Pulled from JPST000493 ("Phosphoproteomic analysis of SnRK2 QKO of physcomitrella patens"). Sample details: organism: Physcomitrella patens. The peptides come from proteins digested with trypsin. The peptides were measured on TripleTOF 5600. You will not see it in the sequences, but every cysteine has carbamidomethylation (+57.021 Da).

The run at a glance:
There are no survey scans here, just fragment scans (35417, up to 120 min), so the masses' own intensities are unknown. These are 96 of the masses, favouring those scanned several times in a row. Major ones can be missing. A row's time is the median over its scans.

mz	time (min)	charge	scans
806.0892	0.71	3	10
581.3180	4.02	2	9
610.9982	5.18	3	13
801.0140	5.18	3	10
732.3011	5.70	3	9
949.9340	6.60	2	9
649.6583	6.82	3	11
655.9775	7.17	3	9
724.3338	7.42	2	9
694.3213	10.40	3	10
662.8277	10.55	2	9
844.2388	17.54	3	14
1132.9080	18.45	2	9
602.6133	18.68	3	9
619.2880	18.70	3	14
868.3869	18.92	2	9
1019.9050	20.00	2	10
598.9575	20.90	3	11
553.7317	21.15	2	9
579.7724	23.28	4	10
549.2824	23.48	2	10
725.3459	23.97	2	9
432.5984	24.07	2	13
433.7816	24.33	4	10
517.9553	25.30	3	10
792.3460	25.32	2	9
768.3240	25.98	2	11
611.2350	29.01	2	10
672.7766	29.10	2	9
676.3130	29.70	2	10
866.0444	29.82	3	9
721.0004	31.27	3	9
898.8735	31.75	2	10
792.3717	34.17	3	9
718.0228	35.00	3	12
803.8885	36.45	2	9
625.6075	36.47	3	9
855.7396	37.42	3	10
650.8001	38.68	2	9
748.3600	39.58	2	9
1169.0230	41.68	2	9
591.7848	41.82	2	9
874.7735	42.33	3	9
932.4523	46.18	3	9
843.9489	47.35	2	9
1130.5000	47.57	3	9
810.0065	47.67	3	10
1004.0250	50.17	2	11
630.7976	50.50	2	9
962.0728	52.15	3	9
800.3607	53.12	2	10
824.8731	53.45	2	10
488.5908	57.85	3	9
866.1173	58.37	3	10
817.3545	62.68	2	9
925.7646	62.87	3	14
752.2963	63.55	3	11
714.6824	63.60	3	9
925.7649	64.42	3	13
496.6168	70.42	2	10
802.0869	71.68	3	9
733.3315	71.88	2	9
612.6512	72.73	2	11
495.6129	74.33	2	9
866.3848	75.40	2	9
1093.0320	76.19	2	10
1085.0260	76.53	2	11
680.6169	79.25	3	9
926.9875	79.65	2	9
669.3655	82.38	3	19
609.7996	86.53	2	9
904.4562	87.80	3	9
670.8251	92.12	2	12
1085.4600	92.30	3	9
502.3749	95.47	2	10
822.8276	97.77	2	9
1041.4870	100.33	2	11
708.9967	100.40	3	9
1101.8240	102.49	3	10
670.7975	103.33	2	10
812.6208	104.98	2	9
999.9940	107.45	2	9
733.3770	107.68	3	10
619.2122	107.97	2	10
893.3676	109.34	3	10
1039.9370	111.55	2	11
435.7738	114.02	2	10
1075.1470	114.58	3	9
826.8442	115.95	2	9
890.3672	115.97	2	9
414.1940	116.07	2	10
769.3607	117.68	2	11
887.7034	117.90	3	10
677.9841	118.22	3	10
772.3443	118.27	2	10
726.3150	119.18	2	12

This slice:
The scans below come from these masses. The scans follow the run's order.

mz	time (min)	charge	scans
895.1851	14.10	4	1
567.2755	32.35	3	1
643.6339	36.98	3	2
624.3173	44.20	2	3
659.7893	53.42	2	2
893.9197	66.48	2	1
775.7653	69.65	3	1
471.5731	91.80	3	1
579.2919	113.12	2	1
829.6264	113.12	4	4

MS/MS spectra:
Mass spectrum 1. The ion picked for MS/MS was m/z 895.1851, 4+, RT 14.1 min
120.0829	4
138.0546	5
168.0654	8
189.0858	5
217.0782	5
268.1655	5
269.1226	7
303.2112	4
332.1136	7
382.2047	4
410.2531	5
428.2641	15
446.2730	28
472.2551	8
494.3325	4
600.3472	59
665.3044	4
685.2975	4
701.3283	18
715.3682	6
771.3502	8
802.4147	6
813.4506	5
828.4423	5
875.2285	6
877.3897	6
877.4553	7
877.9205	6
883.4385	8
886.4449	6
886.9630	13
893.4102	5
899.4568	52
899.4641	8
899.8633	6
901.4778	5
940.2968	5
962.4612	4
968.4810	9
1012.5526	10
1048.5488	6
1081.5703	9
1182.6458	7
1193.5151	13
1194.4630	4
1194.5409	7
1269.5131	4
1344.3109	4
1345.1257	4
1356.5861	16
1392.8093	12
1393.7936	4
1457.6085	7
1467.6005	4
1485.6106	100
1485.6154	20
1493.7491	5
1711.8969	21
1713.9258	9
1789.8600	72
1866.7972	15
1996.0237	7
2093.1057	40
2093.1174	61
Interpretation: SEDFNTLRDDYEPGNLGFDPLGLLPSDPAERK
Match probability: 90%
Other possibilities: none
Annotated peaks:
120.0829	4	imm. F
138.0546	5	unassigned
168.0654	8	unassigned
189.0858	5	a2
217.0782	5	b2
268.1655	5	int(PLG)
269.1226	7	int(PGN)
303.2112	4	y2
332.1136	7	b3
382.2047	4	int(PGNL)
410.2531	5	unassigned
428.2641	15	unassigned
446.2730	28	unassigned
472.2551	8	unassigned
494.3325	4	int(PLGLL)
600.3472	59	y5
665.3044	4	unassigned
685.2975	4	unassigned
701.3283	18	unassigned
715.3682	6	y6
771.3502	8	unassigned
802.4147	6	y7
813.4506	5	unassigned
828.4423	5	unassigned
875.2285	6	unassigned
877.3897	6	unassigned
877.4553	7	unassigned
877.9205	6	unassigned
883.4385	8	unassigned
886.4449	6	unassigned
886.9630	13	unassigned
893.4102	5	unassigned
899.4568	52	y8
899.4641	8	unassigned
899.8633	6	unassigned
901.4778	5	unassigned
940.2968	5	unassigned
962.4612	4	unassigned
968.4810	9	unassigned
1012.5526	10	y9
1048.5488	6	unassigned
1081.5703	9	unassigned
1182.6458	7	y11
1193.5151	13	b10
1194.4630	4	unassigned
1194.5409	7	unassigned
1269.5131	4	unassigned
1344.3109	4	unassigned
1345.1257	4	unassigned
1356.5861	16	b11
1392.8093	12	y13
1393.7936	4	unassigned
1457.6085	7	a12
1467.6005	4	b12-18
1485.6106	100	b12
1485.6154	20	unassigned
1493.7491	5	unassigned
1711.8969	21	y16
1713.9258	9	unassigned
1789.8600	72	unassigned
1866.7972	15	b16
1996.0237	7	y19
2093.1057	40	y20
2093.1174	61	unassigned

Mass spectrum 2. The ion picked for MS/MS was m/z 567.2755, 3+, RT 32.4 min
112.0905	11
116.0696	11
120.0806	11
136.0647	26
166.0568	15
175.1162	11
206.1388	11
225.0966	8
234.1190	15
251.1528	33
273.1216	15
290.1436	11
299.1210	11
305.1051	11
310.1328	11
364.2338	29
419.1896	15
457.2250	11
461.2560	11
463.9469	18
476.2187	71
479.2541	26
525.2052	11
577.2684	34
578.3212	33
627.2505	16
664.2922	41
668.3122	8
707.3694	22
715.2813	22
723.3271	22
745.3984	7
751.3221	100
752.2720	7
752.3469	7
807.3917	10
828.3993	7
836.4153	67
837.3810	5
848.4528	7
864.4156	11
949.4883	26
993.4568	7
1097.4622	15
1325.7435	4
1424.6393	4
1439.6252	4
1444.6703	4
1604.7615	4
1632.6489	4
Interpretation: LHIDVEEISSTGEDR
Match probability: 99%
Other possibilities: none
Annotated peaks:
112.0905	11	unassigned
116.0696	11	unassigned
120.0806	11	unassigned
136.0647	26	unassigned
166.0568	15	unassigned
175.1162	11	y1
206.1388	11	unassigned
225.0966	8	unassigned
234.1190	15	unassigned
251.1528	33	b2
273.1216	15	y2-17
290.1436	11	y2
299.1210	11	unassigned
305.1051	11	unassigned
310.1328	11	unassigned
364.2338	29	b3
419.1896	15	y3
457.2250	11	unassigned
461.2560	11	b4-18
463.9469	18	unassigned
476.2187	71	y4
479.2541	26	b4
525.2052	11	unassigned
577.2684	34	y5
578.3212	33	b5
627.2505	16	unassigned
664.2922	41	y6
668.3122	8	unassigned
707.3694	22	b6
715.2813	22	unassigned
723.3271	22	unassigned
745.3984	7	unassigned
751.3221	100	y7
752.2720	7	unassigned
752.3469	7	unassigned
807.3917	10	unassigned
828.3993	7	unassigned
836.4153	67	b7
837.3810	5	unassigned
848.4528	7	unassigned
864.4156	11	y8
949.4883	26	b8
993.4568	7	y9
1097.4622	15	unassigned
1325.7435	4	unassigned
1424.6393	4	unassigned
1439.6252	4	unassigned
1444.6703	4	unassigned
1604.7615	4	unassigned
1632.6489	4	unassigned

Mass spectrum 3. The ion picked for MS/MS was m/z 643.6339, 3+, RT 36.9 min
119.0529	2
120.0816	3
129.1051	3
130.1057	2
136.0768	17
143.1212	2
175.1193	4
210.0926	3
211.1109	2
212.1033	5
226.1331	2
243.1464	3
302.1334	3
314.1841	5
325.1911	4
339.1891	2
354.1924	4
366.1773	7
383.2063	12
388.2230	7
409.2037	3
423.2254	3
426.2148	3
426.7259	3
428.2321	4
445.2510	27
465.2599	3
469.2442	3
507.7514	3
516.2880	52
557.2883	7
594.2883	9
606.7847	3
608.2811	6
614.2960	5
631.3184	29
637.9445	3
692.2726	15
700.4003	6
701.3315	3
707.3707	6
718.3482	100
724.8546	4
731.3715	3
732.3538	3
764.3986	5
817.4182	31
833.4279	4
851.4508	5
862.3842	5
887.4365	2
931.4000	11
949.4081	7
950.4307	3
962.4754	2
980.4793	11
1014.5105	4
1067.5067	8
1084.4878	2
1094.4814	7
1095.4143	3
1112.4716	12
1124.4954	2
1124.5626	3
Interpretation: KNS(+79.97)APNLGSYVSDAGGGVR
Match probability: 99%
Other possibilities: none
Annotated peaks:
119.0529	2	unassigned
120.0816	3	unassigned
129.1051	3	unassigned
130.1057	2	unassigned
136.0768	17	imm. Y
143.1212	2	unassigned
175.1193	4	y1
210.0926	3	unassigned
211.1109	2	unassigned
212.1033	5	int(PN)
226.1331	2	unassigned
243.1464	3	b2
302.1334	3	int(VSD)
314.1841	5	y3-17
325.1911	4	unassigned
339.1891	2	unassigned
354.1924	4	b7-98^2
366.1773	7	unassigned
383.2063	12	b4-98
388.2230	7	y4
409.2037	3	y9^2
423.2254	3	unassigned
426.2148	3	b9-98^2
426.7259	3	unassigned
428.2321	4	y5-17
445.2510	27	y5
465.2599	3	unassigned
469.2442	3	unassigned
507.7514	3	b10-98^2
516.2880	52	y6
557.2883	7	b11-98^2
594.2883	9	b6-98
606.7847	3	unassigned
608.2811	6	unassigned
614.2960	5	y7-17
631.3184	29	y7
637.9445	3	unassigned
692.2726	15	b6
700.4003	6	unassigned
701.3315	3	y8-17
707.3707	6	b7-98
718.3482	100	y8
724.8546	4	y15^2
731.3715	3	unassigned
732.3538	3	unassigned
764.3986	5	b8-98
817.4182	31	y9
833.4279	4	unassigned
851.4508	5	b9-98
862.3842	5	b8
887.4365	2	unassigned
931.4000	11	b9-18
949.4081	7	b9
950.4307	3	unassigned
962.4754	2	y10-18
980.4793	11	y10
1014.5105	4	b10-98
1067.5067	8	y11
1084.4878	2	a10
1094.4814	7	b10-18
1095.4143	3	unassigned
1112.4716	12	b10
1124.4954	2	unassigned
1124.5626	3	unassigned

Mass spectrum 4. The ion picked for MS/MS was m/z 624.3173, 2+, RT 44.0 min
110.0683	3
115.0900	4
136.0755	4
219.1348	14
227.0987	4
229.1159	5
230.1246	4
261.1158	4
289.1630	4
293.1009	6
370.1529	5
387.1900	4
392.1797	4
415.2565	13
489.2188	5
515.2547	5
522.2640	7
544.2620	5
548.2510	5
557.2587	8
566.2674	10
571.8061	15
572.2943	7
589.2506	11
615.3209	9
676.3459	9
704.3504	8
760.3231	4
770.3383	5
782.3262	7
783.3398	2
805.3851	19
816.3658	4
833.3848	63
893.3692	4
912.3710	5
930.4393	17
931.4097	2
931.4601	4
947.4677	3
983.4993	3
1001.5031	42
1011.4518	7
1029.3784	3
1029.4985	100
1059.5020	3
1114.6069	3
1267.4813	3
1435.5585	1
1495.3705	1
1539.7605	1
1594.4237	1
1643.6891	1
Interpretation: GIDRDFEPVLS
Match probability: 98%
Other possibilities: none
Annotated peaks:
110.0683	3	unassigned
115.0900	4	unassigned
136.0755	4	unassigned
219.1348	14	y2
227.0987	4	unassigned
229.1159	5	unassigned
230.1246	4	unassigned
261.1158	4	unassigned
289.1630	4	unassigned
293.1009	6	unassigned
370.1529	5	unassigned
387.1900	4	unassigned
392.1797	4	unassigned
415.2565	13	y4
489.2188	5	unassigned
515.2547	5	b9^2
522.2640	7	unassigned
544.2620	5	unassigned
548.2510	5	int(RDFE)
557.2587	8	b5
566.2674	10	unassigned
571.8061	15	b10^2
572.2943	7	unassigned
589.2506	11	unassigned
615.3209	9	precursor-18^2
676.3459	9	unassigned
704.3504	8	unassigned
760.3231	4	unassigned
770.3383	5	unassigned
782.3262	7	unassigned
783.3398	2	unassigned
805.3851	19	a7
816.3658	4	b7-17
833.3848	63	b7
893.3692	4	unassigned
912.3710	5	unassigned
930.4393	17	b8
931.4097	2	unassigned
931.4601	4	unassigned
947.4677	3	unassigned
983.4993	3	unassigned
1001.5031	42	a9
1011.4518	7	unassigned
1029.3784	3	unassigned
1029.4985	100	b9
1059.5020	3	y9-18
1114.6069	3	unassigned
1267.4813	3	unassigned
1435.5585	1	unassigned
1495.3705	1	unassigned
1539.7605	1	unassigned
1594.4237	1	unassigned
1643.6891	1	unassigned

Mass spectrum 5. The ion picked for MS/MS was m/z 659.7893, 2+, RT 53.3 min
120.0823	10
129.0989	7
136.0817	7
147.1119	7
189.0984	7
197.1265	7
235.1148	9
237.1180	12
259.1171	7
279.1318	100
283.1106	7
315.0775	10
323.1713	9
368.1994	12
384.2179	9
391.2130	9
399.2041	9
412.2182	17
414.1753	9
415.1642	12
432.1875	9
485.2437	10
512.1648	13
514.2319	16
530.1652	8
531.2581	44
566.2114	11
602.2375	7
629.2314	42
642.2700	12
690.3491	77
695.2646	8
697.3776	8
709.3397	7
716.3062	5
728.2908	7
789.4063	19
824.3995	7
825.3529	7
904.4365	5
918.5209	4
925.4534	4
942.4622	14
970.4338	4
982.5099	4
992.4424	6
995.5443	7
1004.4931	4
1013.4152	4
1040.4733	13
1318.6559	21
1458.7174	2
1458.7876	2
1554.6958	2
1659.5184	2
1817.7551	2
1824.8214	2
Interpretation: S(+79.97)FSNIPVTNPY
Match probability: 35%
Other possibilities: SFS(+79.97)NIPVTNPY, 5%
Annotated peaks, assuming the first:
120.0823	10	imm. F
129.0989	7	unassigned
136.0817	7	unassigned
147.1119	7	unassigned
189.0984	7	unassigned
197.1265	7	int(PV)
235.1148	9	unassigned
237.1180	12	unassigned
259.1171	7	unassigned
279.1318	100	y2
283.1106	7	unassigned
315.0775	10	b2
323.1713	9	unassigned
368.1994	12	unassigned
384.2179	9	unassigned
391.2130	9	unassigned
399.2041	9	unassigned
412.2182	17	int(SNIP)
414.1753	9	unassigned
415.1642	12	unassigned
432.1875	9	unassigned
485.2437	10	unassigned
512.1648	13	unassigned
514.2319	16	unassigned
530.1652	8	unassigned
531.2581	44	b5-98
566.2114	11	unassigned
602.2375	7	unassigned
629.2314	42	b5
642.2700	12	unassigned
690.3491	77	y6
695.2646	8	unassigned
697.3776	8	unassigned
709.3397	7	unassigned
716.3062	5	unassigned
728.2908	7	unassigned
789.4063	19	unassigned
824.3995	7	unassigned
825.3529	7	b7
904.4365	5	unassigned
918.5209	4	unassigned
925.4534	4	unassigned
942.4622	14	b9-98
970.4338	4	unassigned
982.5099	4	unassigned
992.4424	6	unassigned
995.5443	7	unassigned
1004.4931	4	y9
1013.4152	4	unassigned
1040.4733	13	unassigned
1318.6559	21	unassigned
1458.7174	2	unassigned
1458.7876	2	unassigned
1554.6958	2	unassigned
1659.5184	2	unassigned
1817.7551	2	unassigned
1824.8214	2	unassigned

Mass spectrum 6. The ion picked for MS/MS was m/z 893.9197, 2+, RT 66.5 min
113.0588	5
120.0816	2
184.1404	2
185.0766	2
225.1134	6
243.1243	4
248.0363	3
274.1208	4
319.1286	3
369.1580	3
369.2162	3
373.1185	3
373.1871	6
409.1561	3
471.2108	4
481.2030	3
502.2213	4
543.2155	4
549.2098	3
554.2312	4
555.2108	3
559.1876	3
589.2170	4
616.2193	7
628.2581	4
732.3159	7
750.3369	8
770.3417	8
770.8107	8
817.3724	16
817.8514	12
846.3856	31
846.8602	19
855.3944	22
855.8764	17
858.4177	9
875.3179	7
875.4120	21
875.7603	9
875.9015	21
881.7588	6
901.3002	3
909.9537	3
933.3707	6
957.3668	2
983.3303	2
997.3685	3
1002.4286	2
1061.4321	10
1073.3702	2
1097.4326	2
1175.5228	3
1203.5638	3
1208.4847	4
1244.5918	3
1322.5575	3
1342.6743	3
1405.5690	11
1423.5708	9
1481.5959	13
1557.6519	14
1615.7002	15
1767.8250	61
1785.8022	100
Interpretation: unidentified

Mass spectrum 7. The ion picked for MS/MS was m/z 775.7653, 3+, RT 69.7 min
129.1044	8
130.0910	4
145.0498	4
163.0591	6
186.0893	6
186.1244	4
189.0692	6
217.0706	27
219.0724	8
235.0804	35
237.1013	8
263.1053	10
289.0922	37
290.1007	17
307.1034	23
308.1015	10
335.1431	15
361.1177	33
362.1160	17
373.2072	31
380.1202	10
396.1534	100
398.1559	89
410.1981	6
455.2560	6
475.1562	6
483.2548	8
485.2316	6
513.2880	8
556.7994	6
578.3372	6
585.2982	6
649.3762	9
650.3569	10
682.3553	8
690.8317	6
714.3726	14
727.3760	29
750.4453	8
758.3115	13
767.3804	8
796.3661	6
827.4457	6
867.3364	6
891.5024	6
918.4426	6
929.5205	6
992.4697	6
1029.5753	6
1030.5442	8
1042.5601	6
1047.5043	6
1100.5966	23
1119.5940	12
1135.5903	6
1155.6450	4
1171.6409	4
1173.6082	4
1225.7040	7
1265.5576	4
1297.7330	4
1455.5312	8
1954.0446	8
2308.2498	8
Interpretation: KKPDPAIYQLAATTLNVQPEK
Match probability: 90%
Other possibilities: none
Annotated peaks:
129.1044	8	b2^2
130.0910	4	unassigned
145.0498	4	unassigned
163.0591	6	unassigned
186.0893	6	unassigned
186.1244	4	unassigned
189.0692	6	unassigned
217.0706	27	unassigned
219.0724	8	unassigned
235.0804	35	unassigned
237.1013	8	unassigned
263.1053	10	unassigned
289.0922	37	unassigned
290.1007	17	unassigned
307.1034	23	unassigned
308.1015	10	unassigned
335.1431	15	unassigned
361.1177	33	unassigned
362.1160	17	unassigned
373.2072	31	y3
380.1202	10	unassigned
396.1534	100	unassigned
398.1559	89	unassigned
410.1981	6	unassigned
455.2560	6	unassigned
475.1562	6	unassigned
483.2548	8	y4-18
485.2316	6	unassigned
513.2880	8	unassigned
556.7994	6	unassigned
578.3372	6	unassigned
585.2982	6	unassigned
649.3762	9	unassigned
650.3569	10	unassigned
682.3553	8	unassigned
690.8317	6	unassigned
714.3726	14	y6
727.3760	29	unassigned
750.4453	8	b7
758.3115	13	unassigned
767.3804	8	unassigned
796.3661	6	unassigned
827.4457	6	y7
867.3364	6	unassigned
891.5024	6	unassigned
918.4426	6	unassigned
929.5205	6	unassigned
992.4697	6	unassigned
1029.5753	6	y9
1030.5442	8	unassigned
1042.5601	6	unassigned
1047.5043	6	unassigned
1100.5966	23	y10
1119.5940	12	unassigned
1135.5903	6	unassigned
1155.6450	4	unassigned
1171.6409	4	y11
1173.6082	4	unassigned
1225.7040	7	b11
1265.5576	4	unassigned
1297.7330	4	unassigned
1455.5312	8	unassigned
1954.0446	8	y18-18
2308.2498	8	unassigned

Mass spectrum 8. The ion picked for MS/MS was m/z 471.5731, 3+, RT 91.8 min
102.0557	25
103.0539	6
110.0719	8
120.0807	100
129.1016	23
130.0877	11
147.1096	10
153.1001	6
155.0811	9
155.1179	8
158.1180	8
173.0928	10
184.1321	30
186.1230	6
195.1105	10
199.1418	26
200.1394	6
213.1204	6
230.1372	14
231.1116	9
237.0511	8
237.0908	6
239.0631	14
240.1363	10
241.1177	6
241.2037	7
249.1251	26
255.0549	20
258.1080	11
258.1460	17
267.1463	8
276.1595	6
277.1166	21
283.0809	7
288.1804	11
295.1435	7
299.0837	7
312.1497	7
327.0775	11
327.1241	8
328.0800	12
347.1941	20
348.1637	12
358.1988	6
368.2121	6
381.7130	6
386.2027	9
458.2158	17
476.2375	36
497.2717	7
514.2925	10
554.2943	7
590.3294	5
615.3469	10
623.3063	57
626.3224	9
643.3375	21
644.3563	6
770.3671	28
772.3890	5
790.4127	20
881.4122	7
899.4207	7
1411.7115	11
Interpretation: KKGEAEFFEAEK
Match probability: 99%
Other possibilities: none
Annotated peaks:
102.0557	25	imm. E
103.0539	6	unassigned
110.0719	8	unassigned
120.0807	100	imm. F
129.1016	23	b2^2
130.0877	11	y1-17
147.1096	10	unassigned
153.1001	6	unassigned
155.0811	9	unassigned
155.1179	8	unassigned
158.1180	8	unassigned
173.0928	10	unassigned
184.1321	30	unassigned
186.1230	6	int(KG)
195.1105	10	unassigned
199.1418	26	unassigned
200.1394	6	unassigned
213.1204	6	unassigned
230.1372	14	unassigned
231.1116	9	unassigned
237.0511	8	unassigned
237.0908	6	unassigned
239.0631	14	unassigned
240.1363	10	unassigned
241.1177	6	unassigned
241.2037	7	unassigned
249.1251	26	unassigned
255.0549	20	unassigned
258.1080	11	int(GEA)
258.1460	17	y2-18
267.1463	8	unassigned
276.1595	6	y2
277.1166	21	unassigned
283.0809	7	unassigned
288.1804	11	unassigned
295.1435	7	int(FF)
299.0837	7	unassigned
312.1497	7	y5^2
327.0775	11	unassigned
327.1241	8	unassigned
328.0800	12	unassigned
347.1941	20	y3
348.1637	12	unassigned
358.1988	6	unassigned
368.2121	6	unassigned
381.7130	6	unassigned
386.2027	9	int(KGEA)
458.2158	17	y4-18
476.2375	36	y4
497.2717	7	b5-17
514.2925	10	b5
554.2943	7	unassigned
590.3294	5	unassigned
615.3469	10	a6
623.3063	57	y5
626.3224	9	b6-17
643.3375	21	b6
644.3563	6	unassigned
770.3671	28	y6
772.3890	5	b7-18
790.4127	20	b7
881.4122	7	y7-18
899.4207	7	y7
1411.7115	11	unassigned

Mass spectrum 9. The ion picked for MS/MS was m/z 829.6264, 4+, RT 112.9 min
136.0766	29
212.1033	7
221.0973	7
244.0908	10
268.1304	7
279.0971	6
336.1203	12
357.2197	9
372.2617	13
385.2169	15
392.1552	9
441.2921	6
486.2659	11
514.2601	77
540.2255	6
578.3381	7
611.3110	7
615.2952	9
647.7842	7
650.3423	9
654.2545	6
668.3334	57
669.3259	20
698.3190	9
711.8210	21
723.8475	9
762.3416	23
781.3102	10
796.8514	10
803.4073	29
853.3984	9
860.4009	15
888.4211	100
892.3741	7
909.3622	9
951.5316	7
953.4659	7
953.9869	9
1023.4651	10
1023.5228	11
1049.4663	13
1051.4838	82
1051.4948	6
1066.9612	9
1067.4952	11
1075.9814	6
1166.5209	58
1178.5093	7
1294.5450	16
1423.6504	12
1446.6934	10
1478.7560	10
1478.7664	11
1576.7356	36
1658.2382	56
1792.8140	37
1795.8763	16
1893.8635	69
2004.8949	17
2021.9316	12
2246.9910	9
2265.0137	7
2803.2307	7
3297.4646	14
Interpretation: RVEEPGYGYDQQTSEPTSLESGTQHS(+79.97)PKK
Match probability: 90%
Other possibilities: none
Annotated peaks:
136.0766	29	imm. Y
212.1033	7	unassigned
221.0973	7	unassigned
244.0908	10	int(DQ)
268.1304	7	unassigned
279.0971	6	int(YD)
336.1203	12	int(GYD)
357.2197	9	a3
372.2617	13	y3
385.2169	15	b3
392.1552	9	unassigned
441.2921	6	unassigned
486.2659	11	a4
514.2601	77	b4
540.2255	6	unassigned
578.3381	7	y5-98
611.3110	7	b5
615.2952	9	int(PTSLES)
647.7842	7	b11^2
650.3423	9	unassigned
654.2545	6	unassigned
668.3334	57	b6
669.3259	20	unassigned
698.3190	9	unassigned
711.8210	21	b12^2
723.8475	9	unassigned
762.3416	23	b13^2
781.3102	10	unassigned
796.8514	10	b14-18^2
803.4073	29	unassigned
853.3984	9	y15^2
860.4009	15	unassigned
888.4211	100	b8
892.3741	7	unassigned
909.3622	9	unassigned
951.5316	7	unassigned
953.4659	7	unassigned
953.9869	9	unassigned
1023.4651	10	unassigned
1023.5228	11	unassigned
1049.4663	13	y9
1051.4838	82	b9
1051.4948	6	unassigned
1066.9612	9	y19-17^2
1067.4952	11	unassigned
1075.9814	6	unassigned
1166.5209	58	b10
1178.5093	7	y10
1294.5450	16	b11
1423.6504	12	b26-98^2
1446.6934	10	unassigned
1478.7560	10	y14-98
1478.7664	11	unassigned
1576.7356	36	y14
1658.2382	56	precursor^2
1792.8140	37	y16
1795.8763	16	y17-98
1893.8635	69	y17
2004.8949	17	y18-17
2021.9316	12	y18
2246.9910	9	y20-18
2265.0137	7	y20
2803.2307	7	unassigned
3297.4646	14	unassigned

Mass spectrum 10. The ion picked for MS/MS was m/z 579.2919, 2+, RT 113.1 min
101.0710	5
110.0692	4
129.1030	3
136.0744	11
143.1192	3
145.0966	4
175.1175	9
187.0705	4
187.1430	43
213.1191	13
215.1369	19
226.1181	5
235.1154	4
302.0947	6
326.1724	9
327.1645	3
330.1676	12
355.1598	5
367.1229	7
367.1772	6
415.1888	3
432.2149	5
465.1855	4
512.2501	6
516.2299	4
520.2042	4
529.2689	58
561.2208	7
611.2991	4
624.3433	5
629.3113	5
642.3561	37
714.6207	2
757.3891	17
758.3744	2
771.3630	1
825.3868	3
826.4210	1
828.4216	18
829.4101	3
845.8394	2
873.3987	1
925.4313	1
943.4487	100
Interpretation: TIDADLPGAER
Match probability: 99%
Other possibilities: none
Annotated peaks:
101.0710	5	unassigned
110.0692	4	unassigned
129.1030	3	unassigned
136.0744	11	unassigned
143.1192	3	unassigned
145.0966	4	unassigned
175.1175	9	y1
187.0705	4	int(DA)
187.1430	43	a2
213.1191	13	unassigned
215.1369	19	b2
226.1181	5	int(PGA)
235.1154	4	unassigned
302.0947	6	unassigned
326.1724	9	int(DLP)
327.1645	3	unassigned
330.1676	12	b3
355.1598	5	int(PGAE)
367.1229	7	unassigned
367.1772	6	unassigned
415.1888	3	y4-17
432.2149	5	y4
465.1855	4	unassigned
512.2501	6	y5-17
516.2299	4	b5
520.2042	4	unassigned
529.2689	58	y5
561.2208	7	unassigned
611.2991	4	b6-18
624.3433	5	y6-18
629.3113	5	b6
642.3561	37	y6
714.6207	2	unassigned
757.3891	17	y7
758.3744	2	unassigned
771.3630	1	unassigned
825.3868	3	unassigned
826.4210	1	unassigned
828.4216	18	y8
829.4101	3	unassigned
845.8394	2	unassigned
873.3987	1	unassigned
925.4313	1	y9-18
943.4487	100	y9

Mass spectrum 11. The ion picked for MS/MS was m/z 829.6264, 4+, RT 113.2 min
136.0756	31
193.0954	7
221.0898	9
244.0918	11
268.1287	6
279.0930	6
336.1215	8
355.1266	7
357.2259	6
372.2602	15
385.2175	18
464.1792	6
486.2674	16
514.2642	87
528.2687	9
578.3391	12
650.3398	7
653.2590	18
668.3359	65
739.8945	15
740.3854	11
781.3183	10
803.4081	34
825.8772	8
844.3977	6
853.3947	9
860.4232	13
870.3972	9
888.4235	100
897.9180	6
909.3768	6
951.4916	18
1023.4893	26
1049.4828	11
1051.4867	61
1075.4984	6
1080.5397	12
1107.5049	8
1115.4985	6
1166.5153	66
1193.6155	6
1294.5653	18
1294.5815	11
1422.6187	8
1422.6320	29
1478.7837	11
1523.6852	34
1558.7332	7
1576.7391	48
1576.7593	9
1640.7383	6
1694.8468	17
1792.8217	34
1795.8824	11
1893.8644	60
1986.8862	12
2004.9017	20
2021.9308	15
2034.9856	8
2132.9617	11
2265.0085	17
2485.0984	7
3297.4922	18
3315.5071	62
The same precursor as scan 9 and at about the same time. The peaks in common include scan 9's y3, y9, y14, y15^2, y16, y17, y18 and y20.
Interpretation: RVEEPGYGYDQQTSEPTSLESGTQHS(+79.97)PKK
Match probability: 95%
Other possibilities: none
Annotated peaks:
136.0756	31	imm. Y
193.0954	7	unassigned
221.0898	9	unassigned
244.0918	11	int(DQ)
268.1287	6	unassigned
279.0930	6	unassigned
336.1215	8	int(GYD)
355.1266	7	unassigned
357.2259	6	a3
372.2602	15	y3
385.2175	18	b3
464.1792	6	int(GYDQ)
486.2674	16	a4
514.2642	87	b4
528.2687	9	int(PTSLE)
578.3391	12	y5-98
650.3398	7	unassigned
653.2590	18	int(PGYGYD)
668.3359	65	b6
739.8945	15	unassigned
740.3854	11	unassigned
781.3183	10	unassigned
803.4081	34	unassigned
825.8772	8	unassigned
844.3977	6	y15-18^2
853.3947	9	y15^2
860.4232	13	a8
870.3972	9	unassigned
888.4235	100	b8
897.9180	6	unassigned
909.3768	6	unassigned
951.4916	18	unassigned
1023.4893	26	a9
1049.4828	11	y9
1051.4867	61	b9
1075.4984	6	y19^2
1080.5397	12	y10-98
1107.5049	8	unassigned
1115.4985	6	unassigned
1166.5153	66	b10
1193.6155	6	unassigned
1294.5653	18	b11
1294.5815	11	unassigned
1422.6187	8	unassigned
1422.6320	29	b12
1478.7837	11	unassigned
1523.6852	34	b13
1558.7332	7	y14-18
1576.7391	48	y14
1576.7593	9	unassigned
1640.7383	6	unassigned
1694.8468	17	y16-98
1792.8217	34	y16
1795.8824	11	y17-98
1893.8644	60	y17
1986.8862	12	unassigned
2004.9017	20	y18-17
2021.9308	15	y18
2034.9856	8	unassigned
2132.9617	11	y19-17
2265.0085	17	y20
2485.0984	7	y22
3297.4922	18	unassigned
3315.5071	62	precursor

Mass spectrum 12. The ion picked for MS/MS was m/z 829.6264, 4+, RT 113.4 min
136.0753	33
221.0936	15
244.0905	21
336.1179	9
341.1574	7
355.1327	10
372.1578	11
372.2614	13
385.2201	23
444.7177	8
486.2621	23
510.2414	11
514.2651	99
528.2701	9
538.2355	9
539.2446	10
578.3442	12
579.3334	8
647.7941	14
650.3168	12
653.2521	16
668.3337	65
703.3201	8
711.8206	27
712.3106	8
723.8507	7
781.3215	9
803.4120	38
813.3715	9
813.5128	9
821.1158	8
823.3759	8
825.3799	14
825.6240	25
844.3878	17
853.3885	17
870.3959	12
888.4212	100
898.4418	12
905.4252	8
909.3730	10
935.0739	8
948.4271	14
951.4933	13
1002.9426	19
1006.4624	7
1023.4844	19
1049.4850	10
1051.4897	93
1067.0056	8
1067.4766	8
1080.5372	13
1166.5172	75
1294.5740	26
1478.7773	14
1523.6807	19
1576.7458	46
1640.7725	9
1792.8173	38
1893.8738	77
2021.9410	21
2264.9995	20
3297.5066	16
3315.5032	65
The same precursor as scan 9. Recurring here: scan 9's y3, y9, y14, y15^2, y16, y17, y18 and y20.
Interpretation: RVEEPGYGYDQQTSEPTSLESGTQHS(+79.97)PKK
Match probability: 95%
Other possibilities: none
Annotated peaks:
136.0753	33	imm. Y
221.0936	15	int(GY)
244.0905	21	unassigned
336.1179	9	int(GYD)
341.1574	7	unassigned
355.1327	10	unassigned
372.1578	11	unassigned
372.2614	13	y3
385.2201	23	b3
444.7177	8	b8^2
486.2621	23	unassigned
510.2414	11	unassigned
514.2651	99	b4
528.2701	9	int(PTSLE)
538.2355	9	int(PGYGY)
539.2446	10	unassigned
578.3442	12	y5-98
579.3334	8	unassigned
647.7941	14	b11^2
650.3168	12	b6-18
653.2521	16	unassigned
668.3337	65	b6
703.3201	8	unassigned
711.8206	27	b12^2
712.3106	8	unassigned
723.8507	7	unassigned
781.3215	9	unassigned
803.4120	38	unassigned
813.3715	9	unassigned
813.5128	9	unassigned
821.1158	8	unassigned
823.3759	8	unassigned
825.3799	14	precursor-17^4
825.6240	25	precursor-17^4 M+1
844.3878	17	y15-18^2
853.3885	17	y15^2
870.3959	12	b15^2
888.4212	100	b8
898.4418	12	y17-98^2
905.4252	8	y7
909.3730	10	unassigned
935.0739	8	unassigned
948.4271	14	unassigned
951.4933	13	y9-98
1002.9426	19	y18-17^2
1006.4624	7	unassigned
1023.4844	19	unassigned
1049.4850	10	y9
1051.4897	93	b9
1067.0056	8	unassigned
1067.4766	8	unassigned
1080.5372	13	y10-98
1166.5172	75	b10
1294.5740	26	b11
1478.7773	14	y14-98
1523.6807	19	b13
1576.7458	46	y14
1640.7725	9	unassigned
1792.8173	38	y16
1893.8738	77	y17
2021.9410	21	y18
2264.9995	20	y20
3297.5066	16	unassigned
3315.5032	65	precursor

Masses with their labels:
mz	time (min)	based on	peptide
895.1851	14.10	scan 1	SEDFNTLRDDYEPGNLGFDPLGLLPSDPAERK
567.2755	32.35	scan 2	LHIDVEEISSTGEDR
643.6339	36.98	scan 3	KNS(+79.97)APNLGSYVSDAGGGVR
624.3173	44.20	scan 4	GIDRDFEPVLS
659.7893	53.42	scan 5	S(+79.97)FSNIPVTNPY (only a guess)
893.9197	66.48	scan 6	unknown
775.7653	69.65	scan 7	KKPDPAIYQLAATTLNVQPEK
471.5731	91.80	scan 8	KKGEAEFFEAEK
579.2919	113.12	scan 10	TIDADLPGAER
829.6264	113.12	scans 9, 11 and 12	RVEEPGYGYDQQTSEPTSLESGTQHS(+79.97)PKK